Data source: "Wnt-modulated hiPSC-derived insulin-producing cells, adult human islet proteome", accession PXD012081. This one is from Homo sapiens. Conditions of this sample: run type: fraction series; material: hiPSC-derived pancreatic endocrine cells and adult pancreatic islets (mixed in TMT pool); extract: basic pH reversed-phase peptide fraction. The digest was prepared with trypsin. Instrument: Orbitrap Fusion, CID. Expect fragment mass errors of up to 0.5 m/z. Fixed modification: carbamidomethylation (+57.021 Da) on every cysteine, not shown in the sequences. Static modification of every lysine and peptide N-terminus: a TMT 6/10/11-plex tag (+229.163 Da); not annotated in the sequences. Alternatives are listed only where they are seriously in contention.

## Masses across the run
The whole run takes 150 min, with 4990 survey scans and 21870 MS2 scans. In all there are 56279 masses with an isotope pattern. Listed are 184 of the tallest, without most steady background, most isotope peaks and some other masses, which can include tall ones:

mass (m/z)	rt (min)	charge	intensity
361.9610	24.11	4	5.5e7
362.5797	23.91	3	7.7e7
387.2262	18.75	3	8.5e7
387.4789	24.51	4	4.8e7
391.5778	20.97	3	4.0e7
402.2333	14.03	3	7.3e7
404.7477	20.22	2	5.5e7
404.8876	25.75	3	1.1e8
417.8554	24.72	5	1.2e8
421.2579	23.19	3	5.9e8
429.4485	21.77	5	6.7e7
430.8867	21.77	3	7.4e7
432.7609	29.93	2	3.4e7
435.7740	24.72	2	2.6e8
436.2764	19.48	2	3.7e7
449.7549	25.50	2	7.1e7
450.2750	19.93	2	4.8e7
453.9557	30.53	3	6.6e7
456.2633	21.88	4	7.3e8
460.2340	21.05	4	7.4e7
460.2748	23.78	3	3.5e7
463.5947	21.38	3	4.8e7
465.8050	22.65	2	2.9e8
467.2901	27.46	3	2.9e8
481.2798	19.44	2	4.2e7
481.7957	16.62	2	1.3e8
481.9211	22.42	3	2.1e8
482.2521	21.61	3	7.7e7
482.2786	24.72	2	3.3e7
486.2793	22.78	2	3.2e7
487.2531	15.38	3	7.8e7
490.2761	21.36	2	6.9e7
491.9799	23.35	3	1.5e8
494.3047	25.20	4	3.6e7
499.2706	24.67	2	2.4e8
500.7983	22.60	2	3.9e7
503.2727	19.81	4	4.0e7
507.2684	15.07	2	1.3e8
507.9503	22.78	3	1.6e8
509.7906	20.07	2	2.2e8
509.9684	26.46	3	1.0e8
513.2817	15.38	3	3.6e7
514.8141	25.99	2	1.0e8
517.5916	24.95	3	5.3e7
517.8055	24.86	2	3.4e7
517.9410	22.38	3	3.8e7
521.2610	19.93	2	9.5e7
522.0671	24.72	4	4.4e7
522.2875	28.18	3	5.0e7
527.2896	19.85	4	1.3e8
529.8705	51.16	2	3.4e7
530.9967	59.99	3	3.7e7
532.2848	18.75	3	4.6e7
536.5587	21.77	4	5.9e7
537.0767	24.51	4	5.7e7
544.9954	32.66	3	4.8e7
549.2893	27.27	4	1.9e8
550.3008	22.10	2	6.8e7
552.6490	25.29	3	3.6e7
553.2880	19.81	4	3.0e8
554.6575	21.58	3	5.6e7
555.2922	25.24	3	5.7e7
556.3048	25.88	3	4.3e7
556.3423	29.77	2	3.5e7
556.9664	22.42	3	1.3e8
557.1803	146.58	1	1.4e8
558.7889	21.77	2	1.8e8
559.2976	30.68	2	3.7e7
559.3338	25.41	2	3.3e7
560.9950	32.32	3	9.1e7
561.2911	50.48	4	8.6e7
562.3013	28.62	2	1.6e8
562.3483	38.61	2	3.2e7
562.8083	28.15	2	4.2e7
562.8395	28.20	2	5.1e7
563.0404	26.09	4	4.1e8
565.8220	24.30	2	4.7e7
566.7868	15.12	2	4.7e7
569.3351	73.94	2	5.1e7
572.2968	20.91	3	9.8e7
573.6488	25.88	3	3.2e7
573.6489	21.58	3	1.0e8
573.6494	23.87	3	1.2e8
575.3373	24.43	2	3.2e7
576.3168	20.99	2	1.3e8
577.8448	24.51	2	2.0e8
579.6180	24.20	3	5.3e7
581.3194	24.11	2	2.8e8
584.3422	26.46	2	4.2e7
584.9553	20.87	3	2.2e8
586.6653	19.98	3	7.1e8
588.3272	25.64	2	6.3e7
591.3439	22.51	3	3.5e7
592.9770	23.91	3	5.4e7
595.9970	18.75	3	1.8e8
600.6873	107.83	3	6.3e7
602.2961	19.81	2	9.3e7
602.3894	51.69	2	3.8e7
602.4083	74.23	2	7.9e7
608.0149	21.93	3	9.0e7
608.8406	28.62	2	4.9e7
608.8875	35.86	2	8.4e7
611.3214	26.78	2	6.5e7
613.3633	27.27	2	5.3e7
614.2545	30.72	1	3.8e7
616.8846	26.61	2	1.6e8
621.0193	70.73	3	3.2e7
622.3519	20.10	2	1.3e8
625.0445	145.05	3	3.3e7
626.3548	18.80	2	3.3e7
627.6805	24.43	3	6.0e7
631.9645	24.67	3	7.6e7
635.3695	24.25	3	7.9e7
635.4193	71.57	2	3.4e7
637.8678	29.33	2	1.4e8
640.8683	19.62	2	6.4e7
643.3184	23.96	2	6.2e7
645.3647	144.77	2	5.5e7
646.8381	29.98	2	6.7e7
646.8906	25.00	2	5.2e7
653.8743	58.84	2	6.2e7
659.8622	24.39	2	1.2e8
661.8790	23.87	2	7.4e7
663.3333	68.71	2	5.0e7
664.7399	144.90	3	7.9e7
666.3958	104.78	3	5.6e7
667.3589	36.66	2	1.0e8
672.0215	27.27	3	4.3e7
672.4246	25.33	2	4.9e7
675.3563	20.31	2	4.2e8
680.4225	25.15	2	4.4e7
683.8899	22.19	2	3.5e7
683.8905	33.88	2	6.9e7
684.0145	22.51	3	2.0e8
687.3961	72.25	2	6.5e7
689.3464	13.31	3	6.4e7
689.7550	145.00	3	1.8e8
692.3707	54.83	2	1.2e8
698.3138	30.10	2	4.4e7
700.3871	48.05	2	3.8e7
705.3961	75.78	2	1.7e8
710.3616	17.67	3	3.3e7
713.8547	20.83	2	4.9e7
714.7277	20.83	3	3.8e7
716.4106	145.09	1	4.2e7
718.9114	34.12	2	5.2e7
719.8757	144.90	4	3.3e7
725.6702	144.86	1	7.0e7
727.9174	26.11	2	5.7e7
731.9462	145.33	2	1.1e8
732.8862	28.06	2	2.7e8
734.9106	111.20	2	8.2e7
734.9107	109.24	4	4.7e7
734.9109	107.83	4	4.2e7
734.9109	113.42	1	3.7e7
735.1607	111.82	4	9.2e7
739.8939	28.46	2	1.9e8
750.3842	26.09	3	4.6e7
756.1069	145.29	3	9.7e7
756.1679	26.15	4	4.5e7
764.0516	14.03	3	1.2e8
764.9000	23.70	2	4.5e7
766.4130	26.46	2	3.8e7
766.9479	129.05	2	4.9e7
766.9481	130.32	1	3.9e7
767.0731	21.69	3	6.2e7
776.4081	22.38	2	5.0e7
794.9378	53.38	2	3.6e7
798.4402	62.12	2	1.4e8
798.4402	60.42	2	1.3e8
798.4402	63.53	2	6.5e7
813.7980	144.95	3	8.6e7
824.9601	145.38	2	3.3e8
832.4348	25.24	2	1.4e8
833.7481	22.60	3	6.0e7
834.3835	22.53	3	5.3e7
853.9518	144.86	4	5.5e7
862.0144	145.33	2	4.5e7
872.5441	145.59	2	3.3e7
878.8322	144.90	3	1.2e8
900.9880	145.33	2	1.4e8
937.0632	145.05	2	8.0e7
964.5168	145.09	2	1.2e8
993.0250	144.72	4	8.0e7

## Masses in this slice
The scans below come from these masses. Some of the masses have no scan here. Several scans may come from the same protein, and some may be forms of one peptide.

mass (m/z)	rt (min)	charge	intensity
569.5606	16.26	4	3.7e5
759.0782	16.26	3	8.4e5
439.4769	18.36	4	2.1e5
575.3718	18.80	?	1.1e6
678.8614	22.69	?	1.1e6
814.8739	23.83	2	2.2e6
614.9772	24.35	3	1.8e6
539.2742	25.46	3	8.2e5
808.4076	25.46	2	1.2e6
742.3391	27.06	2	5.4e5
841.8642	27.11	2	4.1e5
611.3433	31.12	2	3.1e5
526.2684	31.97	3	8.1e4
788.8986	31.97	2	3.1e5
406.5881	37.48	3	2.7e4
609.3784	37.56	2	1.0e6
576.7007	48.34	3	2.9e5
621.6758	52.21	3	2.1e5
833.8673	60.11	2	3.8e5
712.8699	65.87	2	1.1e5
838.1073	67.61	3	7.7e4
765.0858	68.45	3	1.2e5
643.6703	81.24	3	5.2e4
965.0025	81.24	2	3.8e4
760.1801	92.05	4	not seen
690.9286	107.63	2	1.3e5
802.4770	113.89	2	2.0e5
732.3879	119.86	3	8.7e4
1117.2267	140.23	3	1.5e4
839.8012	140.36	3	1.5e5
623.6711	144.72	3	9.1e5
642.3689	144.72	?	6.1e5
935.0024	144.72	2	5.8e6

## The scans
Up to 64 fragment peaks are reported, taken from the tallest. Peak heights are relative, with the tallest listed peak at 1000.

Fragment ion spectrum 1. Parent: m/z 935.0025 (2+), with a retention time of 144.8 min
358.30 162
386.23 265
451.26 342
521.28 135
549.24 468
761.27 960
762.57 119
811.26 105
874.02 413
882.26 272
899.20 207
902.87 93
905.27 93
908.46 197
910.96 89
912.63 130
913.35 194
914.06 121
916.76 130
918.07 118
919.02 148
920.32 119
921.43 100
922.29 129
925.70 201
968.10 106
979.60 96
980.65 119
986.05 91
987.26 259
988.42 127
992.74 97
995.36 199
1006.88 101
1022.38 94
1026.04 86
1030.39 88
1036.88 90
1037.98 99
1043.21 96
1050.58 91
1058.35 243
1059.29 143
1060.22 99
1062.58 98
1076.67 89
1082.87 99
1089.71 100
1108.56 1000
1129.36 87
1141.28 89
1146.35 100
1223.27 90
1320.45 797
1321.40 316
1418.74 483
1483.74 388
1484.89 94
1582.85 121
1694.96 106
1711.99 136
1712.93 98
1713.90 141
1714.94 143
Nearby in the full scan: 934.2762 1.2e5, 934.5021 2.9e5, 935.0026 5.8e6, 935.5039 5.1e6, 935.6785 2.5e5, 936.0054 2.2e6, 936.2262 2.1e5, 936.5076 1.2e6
Possible identities: {"GVYPDLLATSGDYLR": "secure, 99%"}
Peaks accounted for:
  1108.56 y10
  761.27 b5
  1320.45 y12
  1418.74 b12
  549.24 b3
  874.02 b6
  1483.74 y13
  451.26 y3
  1321.40 y12 13C
  882.26 y8
  386.23 b2
  987.26 b7
  1058.35 b8
  925.70 precursor-H2O(2+)
  995.36 y9
  358.30 a2
  1059.29 b8 13C
  521.28 a3
  988.42 b7 13C
  1582.85 y14
  1694.96 b14
  811.26 y7
  1484.89 y13 13C
  1223.27 y11

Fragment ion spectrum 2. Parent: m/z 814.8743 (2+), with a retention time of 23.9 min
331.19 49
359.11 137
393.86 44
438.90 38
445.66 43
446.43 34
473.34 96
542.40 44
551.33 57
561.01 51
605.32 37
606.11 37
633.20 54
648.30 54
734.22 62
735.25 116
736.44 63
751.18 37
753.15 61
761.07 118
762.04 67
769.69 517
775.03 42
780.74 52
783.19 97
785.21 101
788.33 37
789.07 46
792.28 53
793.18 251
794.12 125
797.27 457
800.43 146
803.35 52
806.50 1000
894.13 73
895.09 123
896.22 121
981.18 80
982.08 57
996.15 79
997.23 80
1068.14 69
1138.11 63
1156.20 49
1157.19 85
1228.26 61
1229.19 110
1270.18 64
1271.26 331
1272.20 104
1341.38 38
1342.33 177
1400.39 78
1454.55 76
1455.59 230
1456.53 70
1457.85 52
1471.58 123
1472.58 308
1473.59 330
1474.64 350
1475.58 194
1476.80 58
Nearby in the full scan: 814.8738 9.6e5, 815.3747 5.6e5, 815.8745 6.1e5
Possible identities: {"ENCTCSSCLLR": "secure, 99%"}
Peaks accounted for:
  359.11 b1
  895.09 y7
  735.25 y6
  473.34 b2
  981.18 b6
  1454.55 b10
  894.13 b5
  1068.14 b7
  736.44 y6 13C
  734.22 b4
  1228.26 b8
  982.08 b6 13C
  648.30 y5
  633.20 b3
  331.19 a1
  1341.38 b9
  605.32 a3

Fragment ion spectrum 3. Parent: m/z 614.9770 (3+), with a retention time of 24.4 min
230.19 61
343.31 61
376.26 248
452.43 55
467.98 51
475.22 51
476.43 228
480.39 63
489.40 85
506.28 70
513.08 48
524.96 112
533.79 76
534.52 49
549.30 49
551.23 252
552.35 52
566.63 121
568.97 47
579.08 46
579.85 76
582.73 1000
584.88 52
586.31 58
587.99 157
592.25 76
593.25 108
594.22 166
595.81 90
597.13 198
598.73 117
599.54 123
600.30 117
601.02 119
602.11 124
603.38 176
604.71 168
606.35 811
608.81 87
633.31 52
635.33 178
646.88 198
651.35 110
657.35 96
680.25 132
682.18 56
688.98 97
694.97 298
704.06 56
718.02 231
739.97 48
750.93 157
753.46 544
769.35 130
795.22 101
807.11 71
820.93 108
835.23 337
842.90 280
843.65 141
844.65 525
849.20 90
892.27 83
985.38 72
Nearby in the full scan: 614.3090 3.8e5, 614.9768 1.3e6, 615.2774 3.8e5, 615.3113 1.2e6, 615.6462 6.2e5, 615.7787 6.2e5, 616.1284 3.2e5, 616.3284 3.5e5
Possible identities: {"LYEQERDEAAAYR": "secure, 99%"}
Peaks accounted for:
  582.73 b7(2+)
  753.46 b11(2+)
  835.23 b12(2+)
  551.23 y5
  718.02 b10(2+)
  476.43 y8(2+)
  646.88 b8(2+)
  635.33 b3
  604.71 y10(2+)
  750.93 y12(2+)
  680.25 y6
  524.96 b6(2+)
  795.22 y7
  892.27 b5
  506.28 b2
  480.39 y4
  343.31 b1
  552.35 y5 13C

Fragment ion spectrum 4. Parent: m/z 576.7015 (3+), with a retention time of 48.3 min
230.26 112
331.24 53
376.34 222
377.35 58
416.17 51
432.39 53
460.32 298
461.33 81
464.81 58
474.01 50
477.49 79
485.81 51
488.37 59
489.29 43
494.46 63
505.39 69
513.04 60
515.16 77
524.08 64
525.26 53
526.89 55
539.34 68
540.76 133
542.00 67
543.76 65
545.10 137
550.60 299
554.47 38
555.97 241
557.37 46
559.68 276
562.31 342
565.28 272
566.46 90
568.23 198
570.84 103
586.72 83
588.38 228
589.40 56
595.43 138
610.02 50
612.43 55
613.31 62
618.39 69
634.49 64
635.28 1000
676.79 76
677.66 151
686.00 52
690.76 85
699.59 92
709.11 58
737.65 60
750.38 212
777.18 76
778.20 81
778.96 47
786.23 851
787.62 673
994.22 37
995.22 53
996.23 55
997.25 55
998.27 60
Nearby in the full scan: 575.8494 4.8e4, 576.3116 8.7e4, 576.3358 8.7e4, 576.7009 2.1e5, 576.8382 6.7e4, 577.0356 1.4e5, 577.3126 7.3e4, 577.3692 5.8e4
Possible identities: {"TEPPVKLEK": "secure, 99%"}
Peaks accounted for:
  635.28 y7(2+)
  460.32 b2
  555.97 b6(2+)
  376.34 y1
  570.84 precursor-H2O(3+)
  699.59 y8(2+)
  586.72 y6(2+)
  461.33 b2 13C
  618.39 y3
  505.39 y2
  539.34 b3-H2O
  612.43 b7(2+)
  331.24 b1
  557.37 b3

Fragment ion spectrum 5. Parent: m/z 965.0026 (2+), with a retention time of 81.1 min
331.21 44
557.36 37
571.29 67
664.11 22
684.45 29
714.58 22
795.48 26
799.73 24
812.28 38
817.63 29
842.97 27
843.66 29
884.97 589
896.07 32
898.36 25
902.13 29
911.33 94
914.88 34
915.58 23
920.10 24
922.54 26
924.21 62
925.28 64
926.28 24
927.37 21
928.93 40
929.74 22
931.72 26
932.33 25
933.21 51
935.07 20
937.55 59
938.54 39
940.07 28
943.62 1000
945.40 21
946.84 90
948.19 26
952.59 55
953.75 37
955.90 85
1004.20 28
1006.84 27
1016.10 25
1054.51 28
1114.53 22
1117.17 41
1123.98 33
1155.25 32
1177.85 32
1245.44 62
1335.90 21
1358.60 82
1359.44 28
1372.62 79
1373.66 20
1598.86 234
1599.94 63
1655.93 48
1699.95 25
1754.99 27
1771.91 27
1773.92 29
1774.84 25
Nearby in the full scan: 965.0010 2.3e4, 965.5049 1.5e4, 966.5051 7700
Possible identities: {"TPEGCTEIQLPAEVR": "secure, 99%"}
Peaks accounted for:
  1598.86 y14
  955.90 precursor-H2O(2+)
  1358.60 b10
  1372.62 y12
  571.29 y5
  1599.94 y14 13C
  1245.44 b9
  1655.93 b13
  331.21 b1
  812.28 y7
  557.36 b3
  684.45 y6
  1054.51 y9
  1004.20 b7
  1359.44 b10 13C
  1754.99 b14
  795.48 y7-NH3
  1373.66 y12 13C

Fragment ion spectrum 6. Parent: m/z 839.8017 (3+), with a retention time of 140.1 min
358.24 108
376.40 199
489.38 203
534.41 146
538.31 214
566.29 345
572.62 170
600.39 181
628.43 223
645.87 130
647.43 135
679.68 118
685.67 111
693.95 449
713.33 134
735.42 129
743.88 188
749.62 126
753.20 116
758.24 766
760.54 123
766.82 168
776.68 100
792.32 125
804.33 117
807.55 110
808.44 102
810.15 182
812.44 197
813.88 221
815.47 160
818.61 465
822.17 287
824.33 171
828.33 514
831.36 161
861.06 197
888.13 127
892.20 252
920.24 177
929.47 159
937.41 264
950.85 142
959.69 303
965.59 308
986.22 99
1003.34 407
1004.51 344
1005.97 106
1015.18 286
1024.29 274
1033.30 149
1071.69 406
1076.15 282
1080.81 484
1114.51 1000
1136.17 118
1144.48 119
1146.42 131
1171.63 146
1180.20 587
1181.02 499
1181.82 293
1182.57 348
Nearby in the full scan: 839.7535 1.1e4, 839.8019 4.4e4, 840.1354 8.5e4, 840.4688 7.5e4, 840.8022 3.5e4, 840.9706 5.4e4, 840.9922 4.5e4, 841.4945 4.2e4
Possible identities: {"QIEICNRLEEPGNFVLK": "secure, 99%"}
Peaks accounted for:
  758.24 b10(2+)
  1080.81 y16(2+)
  1003.34 y7
  1071.69 b16(2+)
  965.59 b14(2+)
  959.69 y14(2+)
  1015.18 b15(2+) or y15-H2O(2+)
  1024.29 y15(2+)
  892.20 b13(2+)
  489.38 y2
  376.40 y1
  600.39 b3
  713.33 b4
  735.42 y4
  358.24 b1

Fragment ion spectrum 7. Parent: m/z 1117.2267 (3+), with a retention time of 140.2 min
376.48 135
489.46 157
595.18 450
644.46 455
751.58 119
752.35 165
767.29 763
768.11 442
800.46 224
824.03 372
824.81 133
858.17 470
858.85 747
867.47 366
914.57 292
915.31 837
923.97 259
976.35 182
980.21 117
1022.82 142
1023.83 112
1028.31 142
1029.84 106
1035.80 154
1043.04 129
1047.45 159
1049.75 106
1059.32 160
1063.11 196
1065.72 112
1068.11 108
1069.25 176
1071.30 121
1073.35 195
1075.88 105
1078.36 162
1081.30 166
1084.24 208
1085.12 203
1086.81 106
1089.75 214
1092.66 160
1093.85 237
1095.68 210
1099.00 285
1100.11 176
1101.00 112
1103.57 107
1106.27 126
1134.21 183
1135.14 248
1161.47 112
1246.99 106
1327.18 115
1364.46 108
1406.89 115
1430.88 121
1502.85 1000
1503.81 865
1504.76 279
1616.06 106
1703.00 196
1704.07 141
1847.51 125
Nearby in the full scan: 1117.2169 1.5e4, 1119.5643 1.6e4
Possible identities: {"EESSSGSSHAVMDISLPTGISANEEDLK as its M+1 isotope": "probable, 90%"}
Peaks accounted for:
  1502.85 y12
  1503.81 y12 13C
  767.29 b13(2+)
  644.46 b11(2+)
  595.18 b10(2+)
  824.03 b14(2+)
  867.47 b15(2+)
  1099.00 b20-H2O(2+)
  923.97 b16(2+)
  1703.00 y14
  976.35 y6
  1081.30 y18(2+)
  1047.45 y7
  489.46 y2
  1022.82 b18(2+) or y17-H2O(2+)
  1704.07 y14 13C
  376.48 y1
  1430.88 b26(2+)
  1616.06 y13

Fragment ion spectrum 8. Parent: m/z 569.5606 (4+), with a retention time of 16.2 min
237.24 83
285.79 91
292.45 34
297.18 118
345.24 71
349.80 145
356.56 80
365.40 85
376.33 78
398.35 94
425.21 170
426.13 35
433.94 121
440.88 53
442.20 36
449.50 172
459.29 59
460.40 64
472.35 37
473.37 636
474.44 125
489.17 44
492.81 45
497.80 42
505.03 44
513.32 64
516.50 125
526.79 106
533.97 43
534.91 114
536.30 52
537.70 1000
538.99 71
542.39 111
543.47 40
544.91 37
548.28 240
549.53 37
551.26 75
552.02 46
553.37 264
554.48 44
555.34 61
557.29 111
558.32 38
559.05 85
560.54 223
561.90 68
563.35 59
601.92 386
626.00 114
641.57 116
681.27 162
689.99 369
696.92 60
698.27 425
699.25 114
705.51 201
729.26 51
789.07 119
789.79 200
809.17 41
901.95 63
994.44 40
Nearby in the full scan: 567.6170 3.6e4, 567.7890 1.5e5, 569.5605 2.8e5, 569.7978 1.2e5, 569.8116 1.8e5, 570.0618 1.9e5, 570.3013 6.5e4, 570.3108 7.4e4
Possible identities: {"DPQQPAQQQQPAQQPK": "secure, 99%"}
Peaks accounted for:
  473.37 y2
  698.27 b4
  689.99 b10(2+)
  705.51 y10(2+)
  789.79 y12(2+)
  449.50 y6(2+)
  349.80 b4(2+)
  474.44 y2 13C
  433.94 b6(2+)
  641.57 y9(2+)
  699.25 b4 13C
  626.00 b9(2+)
  542.39 a3
  398.35 b5(2+)
  285.79 b3(2+)
  365.40 y4(2+)
  237.24 y2(2+)
  376.33 y1
  345.24 b1
  561.90 b8(2+)
  513.32 y7(2+)
  901.95 b14(2+)
  994.44 b7
  442.20 b2

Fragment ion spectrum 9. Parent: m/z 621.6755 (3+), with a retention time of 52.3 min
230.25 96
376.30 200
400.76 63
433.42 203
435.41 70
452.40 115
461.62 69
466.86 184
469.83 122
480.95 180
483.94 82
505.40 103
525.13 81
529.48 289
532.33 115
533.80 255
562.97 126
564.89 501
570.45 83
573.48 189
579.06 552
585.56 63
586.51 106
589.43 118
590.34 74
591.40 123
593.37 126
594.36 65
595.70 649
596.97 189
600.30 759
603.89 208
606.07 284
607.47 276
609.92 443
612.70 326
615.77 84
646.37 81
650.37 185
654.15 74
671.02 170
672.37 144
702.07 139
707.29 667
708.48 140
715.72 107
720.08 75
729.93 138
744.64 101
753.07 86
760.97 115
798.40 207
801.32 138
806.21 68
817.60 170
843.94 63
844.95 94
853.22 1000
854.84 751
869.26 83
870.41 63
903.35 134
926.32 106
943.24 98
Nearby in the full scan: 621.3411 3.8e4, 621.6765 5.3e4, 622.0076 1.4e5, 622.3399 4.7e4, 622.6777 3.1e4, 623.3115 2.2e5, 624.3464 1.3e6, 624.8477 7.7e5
Possible identities: {"LRPFGCPVGGCGK": "secure, 99%"}
Peaks accounted for:
  707.29 y5
  579.06 b8(2+)
  529.48 b7(2+)
  607.47 b9(2+)
  433.42 y2
  376.30 y1
  650.37 y4
  480.95 b6(2+)
  708.48 y5 13C
  903.35 y7
  593.37 y3
  532.33 y8(2+)
  452.40 y7(2+)
  760.97 y12(2+)
  744.64 b12(2+)
  615.77 precursor-H2O(3+)
  806.21 y6
  594.36 y3 13C
  400.76 b5(2+)

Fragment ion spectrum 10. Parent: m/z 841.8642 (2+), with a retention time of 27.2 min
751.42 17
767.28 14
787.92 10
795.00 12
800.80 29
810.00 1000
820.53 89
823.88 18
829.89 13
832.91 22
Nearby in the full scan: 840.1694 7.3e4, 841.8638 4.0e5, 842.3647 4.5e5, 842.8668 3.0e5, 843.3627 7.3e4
Possible identities: {"TM(+15.99)CECMSSYLR": "outside chance, 30%", "TMCECM(+15.99)SSYLR": "outside chance, 30%"}
Peaks accounted for under the best match:
  832.91 precursor-H2O(2+)

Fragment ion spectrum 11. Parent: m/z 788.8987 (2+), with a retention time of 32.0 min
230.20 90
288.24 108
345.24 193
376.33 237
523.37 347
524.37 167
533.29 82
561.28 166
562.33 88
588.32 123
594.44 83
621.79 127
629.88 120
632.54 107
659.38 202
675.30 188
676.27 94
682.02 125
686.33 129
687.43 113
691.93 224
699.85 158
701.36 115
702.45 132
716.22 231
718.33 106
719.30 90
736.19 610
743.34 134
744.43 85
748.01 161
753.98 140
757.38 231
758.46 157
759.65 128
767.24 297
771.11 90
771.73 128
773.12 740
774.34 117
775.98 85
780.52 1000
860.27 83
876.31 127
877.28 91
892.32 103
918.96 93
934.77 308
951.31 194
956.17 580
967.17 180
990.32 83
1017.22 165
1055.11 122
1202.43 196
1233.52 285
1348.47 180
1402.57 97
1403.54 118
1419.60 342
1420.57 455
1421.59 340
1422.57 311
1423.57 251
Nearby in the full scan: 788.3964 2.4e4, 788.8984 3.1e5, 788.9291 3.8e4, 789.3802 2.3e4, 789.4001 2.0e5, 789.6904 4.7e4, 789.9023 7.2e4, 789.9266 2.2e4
Possible identities: {"DSENDTYFK": "secure, 98%"}
Peaks accounted for:
  523.37 y2
  376.33 y1
  345.24 b1
  675.30 b4
  561.28 b3
  686.33 y3
  676.27 b4 13C
  533.29 a3

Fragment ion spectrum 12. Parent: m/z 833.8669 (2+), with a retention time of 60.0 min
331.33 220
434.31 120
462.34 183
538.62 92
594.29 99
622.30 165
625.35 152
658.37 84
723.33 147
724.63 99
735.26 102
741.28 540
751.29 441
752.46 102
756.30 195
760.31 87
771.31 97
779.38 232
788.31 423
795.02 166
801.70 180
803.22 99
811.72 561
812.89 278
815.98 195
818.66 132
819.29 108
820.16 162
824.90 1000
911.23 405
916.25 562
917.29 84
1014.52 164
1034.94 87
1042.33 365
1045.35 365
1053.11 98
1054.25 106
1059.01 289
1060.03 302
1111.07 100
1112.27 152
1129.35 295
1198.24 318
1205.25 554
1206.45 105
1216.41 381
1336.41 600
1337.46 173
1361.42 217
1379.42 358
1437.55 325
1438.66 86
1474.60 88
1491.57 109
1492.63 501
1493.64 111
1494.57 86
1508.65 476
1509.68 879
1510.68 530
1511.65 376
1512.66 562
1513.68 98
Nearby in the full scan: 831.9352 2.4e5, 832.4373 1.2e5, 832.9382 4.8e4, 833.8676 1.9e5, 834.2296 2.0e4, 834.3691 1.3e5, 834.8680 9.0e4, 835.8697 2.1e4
Possible identities: {"TMCECMSSYLR": "secure, 99%"}
Peaks accounted for:
  824.90 precursor-H2O(2+)
  1336.41 y10
  916.25 y7
  1205.25 y9
  1492.63 b10
  751.29 b4
  911.23 b5
  1216.41 b8
  1042.33 b6
  1045.35 y8
  1379.42 b9
  1129.35 b7
  1361.42 b9-H2O
  756.30 y6
  1337.46 y10 13C
  622.30 b3
  625.35 y5
  723.33 a4
  1493.64 b10 13C
  752.46 b4 13C
  594.29 a3 or y9-H2O(2+)
  1474.60 b10-H2O
  917.29 y7 13C

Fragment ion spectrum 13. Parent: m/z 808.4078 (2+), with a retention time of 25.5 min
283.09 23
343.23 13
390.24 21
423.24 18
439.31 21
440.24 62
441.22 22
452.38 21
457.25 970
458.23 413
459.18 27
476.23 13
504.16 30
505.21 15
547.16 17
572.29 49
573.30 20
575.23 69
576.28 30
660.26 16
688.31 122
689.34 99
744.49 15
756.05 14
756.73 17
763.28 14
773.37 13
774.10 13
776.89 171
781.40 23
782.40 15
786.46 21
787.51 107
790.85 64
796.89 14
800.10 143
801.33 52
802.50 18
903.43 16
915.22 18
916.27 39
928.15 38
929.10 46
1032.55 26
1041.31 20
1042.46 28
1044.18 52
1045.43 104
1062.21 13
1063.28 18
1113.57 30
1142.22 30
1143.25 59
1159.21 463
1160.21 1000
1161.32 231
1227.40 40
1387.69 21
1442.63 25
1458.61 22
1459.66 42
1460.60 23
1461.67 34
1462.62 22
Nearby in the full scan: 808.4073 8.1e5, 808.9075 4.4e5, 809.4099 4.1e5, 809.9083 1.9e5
Possible identities: {"CNAIINEDPNAR": "secure, 99%"}
Peaks accounted for:
  457.25 y4
  1159.21 b8
  458.23 y4 13C
  688.31 b4
  575.23 b3
  440.24 y4-NH3
  572.29 y5
  504.16 b2
  576.28 b3 13C
  441.22 y4-NH3 13C
  390.24 b1
  439.31 y4-H2O
  573.30 y5 13C

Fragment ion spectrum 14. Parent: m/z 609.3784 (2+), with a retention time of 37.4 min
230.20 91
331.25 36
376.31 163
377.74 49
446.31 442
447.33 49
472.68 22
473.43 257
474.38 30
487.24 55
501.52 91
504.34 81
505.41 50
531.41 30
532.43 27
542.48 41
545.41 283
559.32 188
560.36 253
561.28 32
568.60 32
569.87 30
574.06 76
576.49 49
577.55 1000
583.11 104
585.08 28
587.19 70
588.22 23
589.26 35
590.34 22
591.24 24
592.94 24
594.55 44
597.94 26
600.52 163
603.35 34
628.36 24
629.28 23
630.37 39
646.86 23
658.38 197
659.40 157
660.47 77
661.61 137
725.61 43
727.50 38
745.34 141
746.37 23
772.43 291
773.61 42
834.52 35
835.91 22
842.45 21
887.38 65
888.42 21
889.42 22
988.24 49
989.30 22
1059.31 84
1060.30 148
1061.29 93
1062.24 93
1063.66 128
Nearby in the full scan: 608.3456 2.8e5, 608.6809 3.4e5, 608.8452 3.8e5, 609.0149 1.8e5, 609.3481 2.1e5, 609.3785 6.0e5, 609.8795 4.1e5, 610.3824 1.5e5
Possible identities: {"TDLVSPK": "secure, 99%"}
Peaks accounted for:
  446.31 b2
  772.43 y5
  473.43 y2
  560.36 y3
  658.38 b4
  559.32 b3
  600.52 precursor-H2O(2+)
  376.31 y1
  659.40 y4
  745.34 b5
  660.47 y4 13C
  447.33 b2 13C
  773.61 y5 13C
  630.37 a4
  727.50 b5-H2O
  331.25 b1
  561.28 y3 13C
  531.41 a3
  474.38 y2 13C
  746.37 b5 13C
  842.45 b6

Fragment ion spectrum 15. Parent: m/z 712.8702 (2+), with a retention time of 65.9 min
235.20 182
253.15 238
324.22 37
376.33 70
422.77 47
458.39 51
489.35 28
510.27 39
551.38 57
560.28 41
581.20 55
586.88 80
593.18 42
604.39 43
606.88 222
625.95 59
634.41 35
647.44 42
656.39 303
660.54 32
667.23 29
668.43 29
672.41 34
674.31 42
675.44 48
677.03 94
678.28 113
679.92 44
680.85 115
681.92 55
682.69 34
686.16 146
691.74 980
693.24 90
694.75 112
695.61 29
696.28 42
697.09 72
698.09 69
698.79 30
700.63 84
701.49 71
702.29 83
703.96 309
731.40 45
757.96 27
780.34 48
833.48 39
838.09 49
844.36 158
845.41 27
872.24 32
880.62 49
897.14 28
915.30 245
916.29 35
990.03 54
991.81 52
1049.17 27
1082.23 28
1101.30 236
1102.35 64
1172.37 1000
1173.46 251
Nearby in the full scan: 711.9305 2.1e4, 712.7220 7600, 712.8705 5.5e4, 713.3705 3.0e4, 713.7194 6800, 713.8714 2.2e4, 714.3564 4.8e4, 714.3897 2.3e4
Possible identities: {"ACVNGIAWAPH": "secure, 99%"}
Peaks accounted for:
  1172.37 b9
  703.96 precursor-H2O(2+)
  656.39 b4-H2O
  1173.46 b9 13C
  915.30 b7
  253.15 y2
  1101.30 b8
  844.36 b6
  1102.35 b8 13C
  581.20 y5
  731.40 b5
  674.31 b4
  560.28 b3
  510.27 y4
  324.22 y3
  916.29 b7 13C
  845.41 b6 13C

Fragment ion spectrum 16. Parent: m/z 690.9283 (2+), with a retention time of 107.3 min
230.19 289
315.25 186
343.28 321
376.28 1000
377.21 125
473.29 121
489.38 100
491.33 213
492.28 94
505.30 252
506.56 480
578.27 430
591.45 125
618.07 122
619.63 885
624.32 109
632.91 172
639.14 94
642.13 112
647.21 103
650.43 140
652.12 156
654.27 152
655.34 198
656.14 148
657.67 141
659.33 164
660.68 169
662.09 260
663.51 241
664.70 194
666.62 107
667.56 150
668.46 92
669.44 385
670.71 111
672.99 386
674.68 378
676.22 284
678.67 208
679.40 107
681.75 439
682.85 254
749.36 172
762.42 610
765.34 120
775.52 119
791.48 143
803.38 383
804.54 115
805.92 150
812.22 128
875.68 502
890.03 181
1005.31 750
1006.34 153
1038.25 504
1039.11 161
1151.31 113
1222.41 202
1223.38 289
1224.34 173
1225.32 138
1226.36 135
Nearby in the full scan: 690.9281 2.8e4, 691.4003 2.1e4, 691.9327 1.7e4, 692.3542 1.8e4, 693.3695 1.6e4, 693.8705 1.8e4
Possible identities: {"LYLALSDK": "secure, 99%"}
Peaks accounted for:
  376.28 y1
  619.63 b3
  762.42 y5
  875.68 y6
  506.56 b2
  681.75 precursor-H2O(2+)
  578.27 y3
  803.38 b5
  343.28 b1
  491.33 y2
  315.25 a1
  377.21 y1 13C
  591.45 a3
  473.29 y2-H2O
  804.54 b5 13C
  492.28 y2 13C

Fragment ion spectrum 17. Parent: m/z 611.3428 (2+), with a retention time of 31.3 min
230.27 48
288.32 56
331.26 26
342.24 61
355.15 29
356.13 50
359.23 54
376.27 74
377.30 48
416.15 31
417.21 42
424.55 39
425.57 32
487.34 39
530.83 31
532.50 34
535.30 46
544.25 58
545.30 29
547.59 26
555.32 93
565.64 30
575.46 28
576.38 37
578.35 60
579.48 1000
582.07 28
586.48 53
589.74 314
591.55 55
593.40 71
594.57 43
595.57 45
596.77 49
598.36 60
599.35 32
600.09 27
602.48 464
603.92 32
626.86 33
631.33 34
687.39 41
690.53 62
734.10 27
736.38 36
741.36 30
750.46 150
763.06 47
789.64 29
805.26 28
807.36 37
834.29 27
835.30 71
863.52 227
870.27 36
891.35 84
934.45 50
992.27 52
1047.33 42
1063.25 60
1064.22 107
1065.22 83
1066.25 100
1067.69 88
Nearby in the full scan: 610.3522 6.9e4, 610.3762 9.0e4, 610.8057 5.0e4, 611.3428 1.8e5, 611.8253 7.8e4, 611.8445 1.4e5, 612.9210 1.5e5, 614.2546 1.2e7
Possible identities: {"TGFTNIPSR": "secure, 99%"}
Peaks accounted for:
  602.48 precursor-H2O(2+)
  863.52 b6
  750.46 b5
  891.35 y8
  342.24 y3-NH3
  359.23 y3
  535.30 b3
  687.39 y6
  331.26 b1

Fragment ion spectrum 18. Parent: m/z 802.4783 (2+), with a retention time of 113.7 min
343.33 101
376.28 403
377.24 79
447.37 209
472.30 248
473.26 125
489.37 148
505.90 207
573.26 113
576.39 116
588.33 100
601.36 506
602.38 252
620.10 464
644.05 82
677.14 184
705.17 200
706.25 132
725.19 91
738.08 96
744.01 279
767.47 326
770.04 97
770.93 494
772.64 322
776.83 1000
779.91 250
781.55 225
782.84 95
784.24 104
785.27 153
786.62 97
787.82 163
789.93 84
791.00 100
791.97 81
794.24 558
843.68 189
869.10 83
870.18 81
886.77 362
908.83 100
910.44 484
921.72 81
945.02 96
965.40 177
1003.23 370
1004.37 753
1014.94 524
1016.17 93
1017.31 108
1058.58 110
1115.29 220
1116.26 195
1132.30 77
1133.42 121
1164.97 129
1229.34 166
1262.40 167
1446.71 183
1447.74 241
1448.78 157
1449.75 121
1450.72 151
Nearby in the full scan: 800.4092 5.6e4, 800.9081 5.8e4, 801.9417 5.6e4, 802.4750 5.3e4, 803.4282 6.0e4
Possible identities: {"LEEPGNFVLK": "secure, 99%"}
Peaks accounted for:
  601.36 b3
  376.28 y1
  602.38 b3 13C
  472.30 b2
  489.37 y2
  573.26 a3
  343.33 b1
  588.33 y3
  377.24 y1 13C

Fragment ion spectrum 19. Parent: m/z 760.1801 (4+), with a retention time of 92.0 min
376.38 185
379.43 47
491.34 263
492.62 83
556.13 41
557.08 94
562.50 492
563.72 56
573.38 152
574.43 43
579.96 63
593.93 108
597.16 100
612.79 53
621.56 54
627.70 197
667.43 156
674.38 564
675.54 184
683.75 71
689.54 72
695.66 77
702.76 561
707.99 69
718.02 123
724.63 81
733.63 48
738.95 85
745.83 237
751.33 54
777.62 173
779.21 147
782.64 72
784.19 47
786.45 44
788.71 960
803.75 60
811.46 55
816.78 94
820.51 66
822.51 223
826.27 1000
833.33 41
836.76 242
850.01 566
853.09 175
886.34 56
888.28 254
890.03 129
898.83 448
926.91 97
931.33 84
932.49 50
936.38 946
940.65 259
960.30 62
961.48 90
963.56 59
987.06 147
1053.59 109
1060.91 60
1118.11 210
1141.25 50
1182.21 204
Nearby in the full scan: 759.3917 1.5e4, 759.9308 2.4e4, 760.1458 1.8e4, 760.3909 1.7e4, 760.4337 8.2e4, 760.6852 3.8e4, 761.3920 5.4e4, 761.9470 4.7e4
Possible identities: {"RLEEPEEPKVLTPEEQLADK": "secure, 99%"}
Peaks accounted for:
  826.27 b17(3+)
  788.71 b16(3+)
  850.01 b18(3+)
  562.50 y3
  491.34 y2
  940.65 b12(2+)
  1118.11 b15(2+)
  1182.21 b16(2+)
  627.70 b12(3+)
  376.38 y1
  890.03 b11(2+)
  1053.59 b14(2+)
  593.93 b11(3+)
  557.08 b7(2+)
  492.62 b6(2+)
  579.96 y8(2+)
  803.75 y5
  1141.25 y16(2+)
  379.43 b4(2+)
  784.19 b9(2+)
  786.45 y5-NH3

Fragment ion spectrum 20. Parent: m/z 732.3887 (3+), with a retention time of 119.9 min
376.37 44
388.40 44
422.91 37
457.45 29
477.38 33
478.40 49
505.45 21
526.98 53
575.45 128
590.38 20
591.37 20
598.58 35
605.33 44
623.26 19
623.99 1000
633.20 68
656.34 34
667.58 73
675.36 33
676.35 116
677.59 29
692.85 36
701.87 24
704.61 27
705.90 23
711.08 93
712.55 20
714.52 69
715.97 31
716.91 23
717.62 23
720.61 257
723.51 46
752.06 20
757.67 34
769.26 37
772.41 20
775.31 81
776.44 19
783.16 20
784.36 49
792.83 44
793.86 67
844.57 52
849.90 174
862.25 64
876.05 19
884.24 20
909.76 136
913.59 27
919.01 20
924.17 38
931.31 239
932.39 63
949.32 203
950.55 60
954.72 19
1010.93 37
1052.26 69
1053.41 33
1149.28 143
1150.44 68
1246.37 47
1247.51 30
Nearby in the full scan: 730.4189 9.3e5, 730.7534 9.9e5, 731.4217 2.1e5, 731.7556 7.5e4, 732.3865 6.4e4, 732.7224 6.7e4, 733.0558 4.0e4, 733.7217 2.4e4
Possible identities: {"VFEAVSSPPPADLCHALR": "secure, 99%"}
Peaks accounted for:
  623.99 y11(2+)
  931.31 b7-H2O
  949.32 b7
  1149.28 y10
  909.76 b15-H2O(2+)
  575.45 y10(2+)
  676.35 b4
  711.08 y13(2+)
  775.31 b5
  1052.26 y9
  1150.44 y10 13C
  862.25 b6
  932.39 b7-H2O 13C
  1246.37 y11
  605.33 b3
  769.26 y6
  1010.93 b17(2+)
  1053.41 y9 13C
  1247.51 y11 13C
  884.24 y7
  776.44 b5 13C

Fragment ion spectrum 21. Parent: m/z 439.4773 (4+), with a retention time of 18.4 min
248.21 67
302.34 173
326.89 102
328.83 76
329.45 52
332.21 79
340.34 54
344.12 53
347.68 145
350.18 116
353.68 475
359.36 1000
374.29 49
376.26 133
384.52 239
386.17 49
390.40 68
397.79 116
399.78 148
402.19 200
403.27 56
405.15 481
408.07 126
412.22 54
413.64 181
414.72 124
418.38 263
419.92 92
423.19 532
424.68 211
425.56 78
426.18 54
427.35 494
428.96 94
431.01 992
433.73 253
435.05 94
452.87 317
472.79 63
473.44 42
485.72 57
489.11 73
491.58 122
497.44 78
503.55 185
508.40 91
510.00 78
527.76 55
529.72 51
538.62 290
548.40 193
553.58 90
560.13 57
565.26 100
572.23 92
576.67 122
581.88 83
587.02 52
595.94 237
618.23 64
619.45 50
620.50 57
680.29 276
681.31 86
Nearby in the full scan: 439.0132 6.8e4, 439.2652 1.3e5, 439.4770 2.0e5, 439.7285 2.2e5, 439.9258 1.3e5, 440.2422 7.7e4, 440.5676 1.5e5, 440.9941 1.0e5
Possible identities: unidentified

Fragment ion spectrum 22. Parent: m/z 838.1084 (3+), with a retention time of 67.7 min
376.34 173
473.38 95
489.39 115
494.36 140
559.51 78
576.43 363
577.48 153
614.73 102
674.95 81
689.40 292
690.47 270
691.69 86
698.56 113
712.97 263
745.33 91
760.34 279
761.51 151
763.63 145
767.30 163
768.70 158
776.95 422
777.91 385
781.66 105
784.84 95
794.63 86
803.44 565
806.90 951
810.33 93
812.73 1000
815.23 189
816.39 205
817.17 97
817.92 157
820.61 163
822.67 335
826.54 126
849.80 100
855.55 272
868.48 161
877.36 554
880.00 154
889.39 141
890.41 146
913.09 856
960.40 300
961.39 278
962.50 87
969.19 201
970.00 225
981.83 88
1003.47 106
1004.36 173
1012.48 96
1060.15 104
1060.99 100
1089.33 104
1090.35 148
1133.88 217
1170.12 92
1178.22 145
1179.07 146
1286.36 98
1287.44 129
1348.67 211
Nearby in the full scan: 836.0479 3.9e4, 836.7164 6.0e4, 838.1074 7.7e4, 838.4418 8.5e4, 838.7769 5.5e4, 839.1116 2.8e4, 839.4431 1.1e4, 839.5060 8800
Possible identities: {"DQGLGDNGATQHEAEALSLK": "secure, 99%"}
Peaks accounted for:
  812.73 b14(2+)
  803.44 b14-H2O(2+)
  877.36 b15(2+)
  776.95 b13(2+)
  576.43 y3
  960.40 y7
  689.40 y4
  760.34 y5
  815.23 b6
  376.34 y1
  577.48 y3 13C
  761.51 y5 13C
  889.39 y6
  489.39 y2
  1003.47 b18-H2O(2+)
  1060.15 b19-H2O(2+)
  849.80 y14(2+)
  1286.36 b11
  1012.48 b18(2+)
  559.51 y3-NH3

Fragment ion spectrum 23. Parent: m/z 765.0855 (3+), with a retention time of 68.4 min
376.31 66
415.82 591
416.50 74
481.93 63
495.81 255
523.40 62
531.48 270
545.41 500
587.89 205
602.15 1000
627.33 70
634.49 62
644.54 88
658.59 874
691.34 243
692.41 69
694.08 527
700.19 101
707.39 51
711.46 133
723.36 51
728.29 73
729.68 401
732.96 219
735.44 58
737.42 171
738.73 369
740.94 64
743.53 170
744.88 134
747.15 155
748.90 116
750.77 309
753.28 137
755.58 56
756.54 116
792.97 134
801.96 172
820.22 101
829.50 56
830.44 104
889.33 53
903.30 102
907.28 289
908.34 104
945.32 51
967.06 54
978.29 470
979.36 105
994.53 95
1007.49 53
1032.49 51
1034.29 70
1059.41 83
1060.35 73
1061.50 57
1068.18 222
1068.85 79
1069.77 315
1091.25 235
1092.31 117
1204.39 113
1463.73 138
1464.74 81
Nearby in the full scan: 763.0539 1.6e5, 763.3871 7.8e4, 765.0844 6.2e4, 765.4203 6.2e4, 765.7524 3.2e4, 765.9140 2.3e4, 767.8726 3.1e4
Possible identities: {"KQDCVLLASEGTQVMR": "secure, 99%"}
Peaks accounted for:
  658.59 b7(2+)
  415.82 b3(2+)
  694.08 b8(2+)
  545.41 b5(2+)
  978.29 y9
  907.28 y8
  495.81 b4(2+)
  691.34 y6
  1091.25 y10
  801.96 b10(2+)
  737.42 b9(2+)
  1463.73 y13
  792.97 b10-H2O(2+)
  1092.31 y10 13C
  1204.39 y11
  979.36 y9 13C
  830.44 b3 or b11(2+)
  908.34 y8 13C
  820.22 y7
  994.53 b14(2+)
  1464.74 y13 13C
  728.29 b9-H2O(2+)
  692.41 y6 13C
  634.49 y5
  889.33 y8-H2O
  945.32 b13(2+)
  723.36 y13-H2O(2+)

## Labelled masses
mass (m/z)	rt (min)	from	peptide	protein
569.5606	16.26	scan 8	DPQQPAQQQQPAQQPK	CCNK
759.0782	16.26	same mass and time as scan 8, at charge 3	DPQQPAQQQQPAQQPK	CCNK
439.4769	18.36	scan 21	unassigned	-
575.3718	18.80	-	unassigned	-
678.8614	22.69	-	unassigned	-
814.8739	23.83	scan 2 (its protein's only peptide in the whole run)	ENCTCSSCLLR	EDARADD (rests on one peptide)
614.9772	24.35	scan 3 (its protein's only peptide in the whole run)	LYEQERDEAAAYR	APBA1 (rests on one peptide)
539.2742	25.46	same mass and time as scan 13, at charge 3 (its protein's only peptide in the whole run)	CNAIINEDPNAR	KIF1C (rests on one peptide)
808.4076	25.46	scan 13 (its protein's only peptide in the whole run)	CNAIINEDPNAR	KIF1C (rests on one peptide)
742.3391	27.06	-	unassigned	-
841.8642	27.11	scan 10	TM(+15.99)CECMSSYLR (only a guess)	CUL3, if the peptide is right
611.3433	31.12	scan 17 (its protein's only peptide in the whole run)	TGFTNIPSR	SLC30A6 (rests on one peptide)
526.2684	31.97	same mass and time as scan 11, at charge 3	DSENDTYFK	SYNE2
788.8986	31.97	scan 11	DSENDTYFK	SYNE2
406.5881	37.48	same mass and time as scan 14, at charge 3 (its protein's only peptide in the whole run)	TDLVSPK	SMPD4 (rests on one peptide)
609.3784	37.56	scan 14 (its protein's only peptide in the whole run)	TDLVSPK	SMPD4 (rests on one peptide)
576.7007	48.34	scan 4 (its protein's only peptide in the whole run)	TEPPVKLEK	BRMS1L (rests on one peptide)
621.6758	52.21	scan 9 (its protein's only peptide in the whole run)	LRPFGCPVGGCGK	ZXDC (rests on one peptide)
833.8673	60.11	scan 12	TMCECMSSYLR	CUL3
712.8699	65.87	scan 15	ACVNGIAWAPH	DCAF7
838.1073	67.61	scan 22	DQGLGDNGATQHEAEALSLK	SYNE2
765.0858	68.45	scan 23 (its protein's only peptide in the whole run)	KQDCVLLASEGTQVMR	PGCKA1 (rests on one peptide)
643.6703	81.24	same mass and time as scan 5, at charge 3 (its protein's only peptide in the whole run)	TPEGCTEIQLPAEVR	UBE3D (rests on one peptide)
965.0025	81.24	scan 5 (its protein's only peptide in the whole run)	TPEGCTEIQLPAEVR	UBE3D (rests on one peptide)
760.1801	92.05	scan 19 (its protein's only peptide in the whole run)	RLEEPEEPKVLTPEEQLADK	EIF3J (rests on one peptide)
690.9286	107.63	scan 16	LYLALSDK	SYNE2
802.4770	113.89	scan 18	LEEPGNFVLK	SYNE2
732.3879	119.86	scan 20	VFEAVSSPPPADLCHALR	EEF1B2
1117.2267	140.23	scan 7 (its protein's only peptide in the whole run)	EESSSGSSHAVMDISLPTGISANEEDLK as its M+1 isotope	C5 (rests on one peptide)
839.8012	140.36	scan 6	QIEICNRLEEPGNFVLK	SYNE2
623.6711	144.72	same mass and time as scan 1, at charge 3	GVYPDLLATSGDYLR	DCAF7
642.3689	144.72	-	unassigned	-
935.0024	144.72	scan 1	GVYPDLLATSGDYLR	DCAF7

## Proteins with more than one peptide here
- Scans 1 and 15: 2 peptides of DDB1- and CUL4-associated factor 7 (DCAF7, P61962). These scans cover residues 82-96 and 267-277 of its 342 residues.
- Scans 6, 11, 16, 18 and 22: 5 peptides of Nesprin-2 (SYNE2, Q8WXH0). These scans cover residues 319-327, 1271-1287, 4299-4318 and 4578-4585 of its 6885 residues.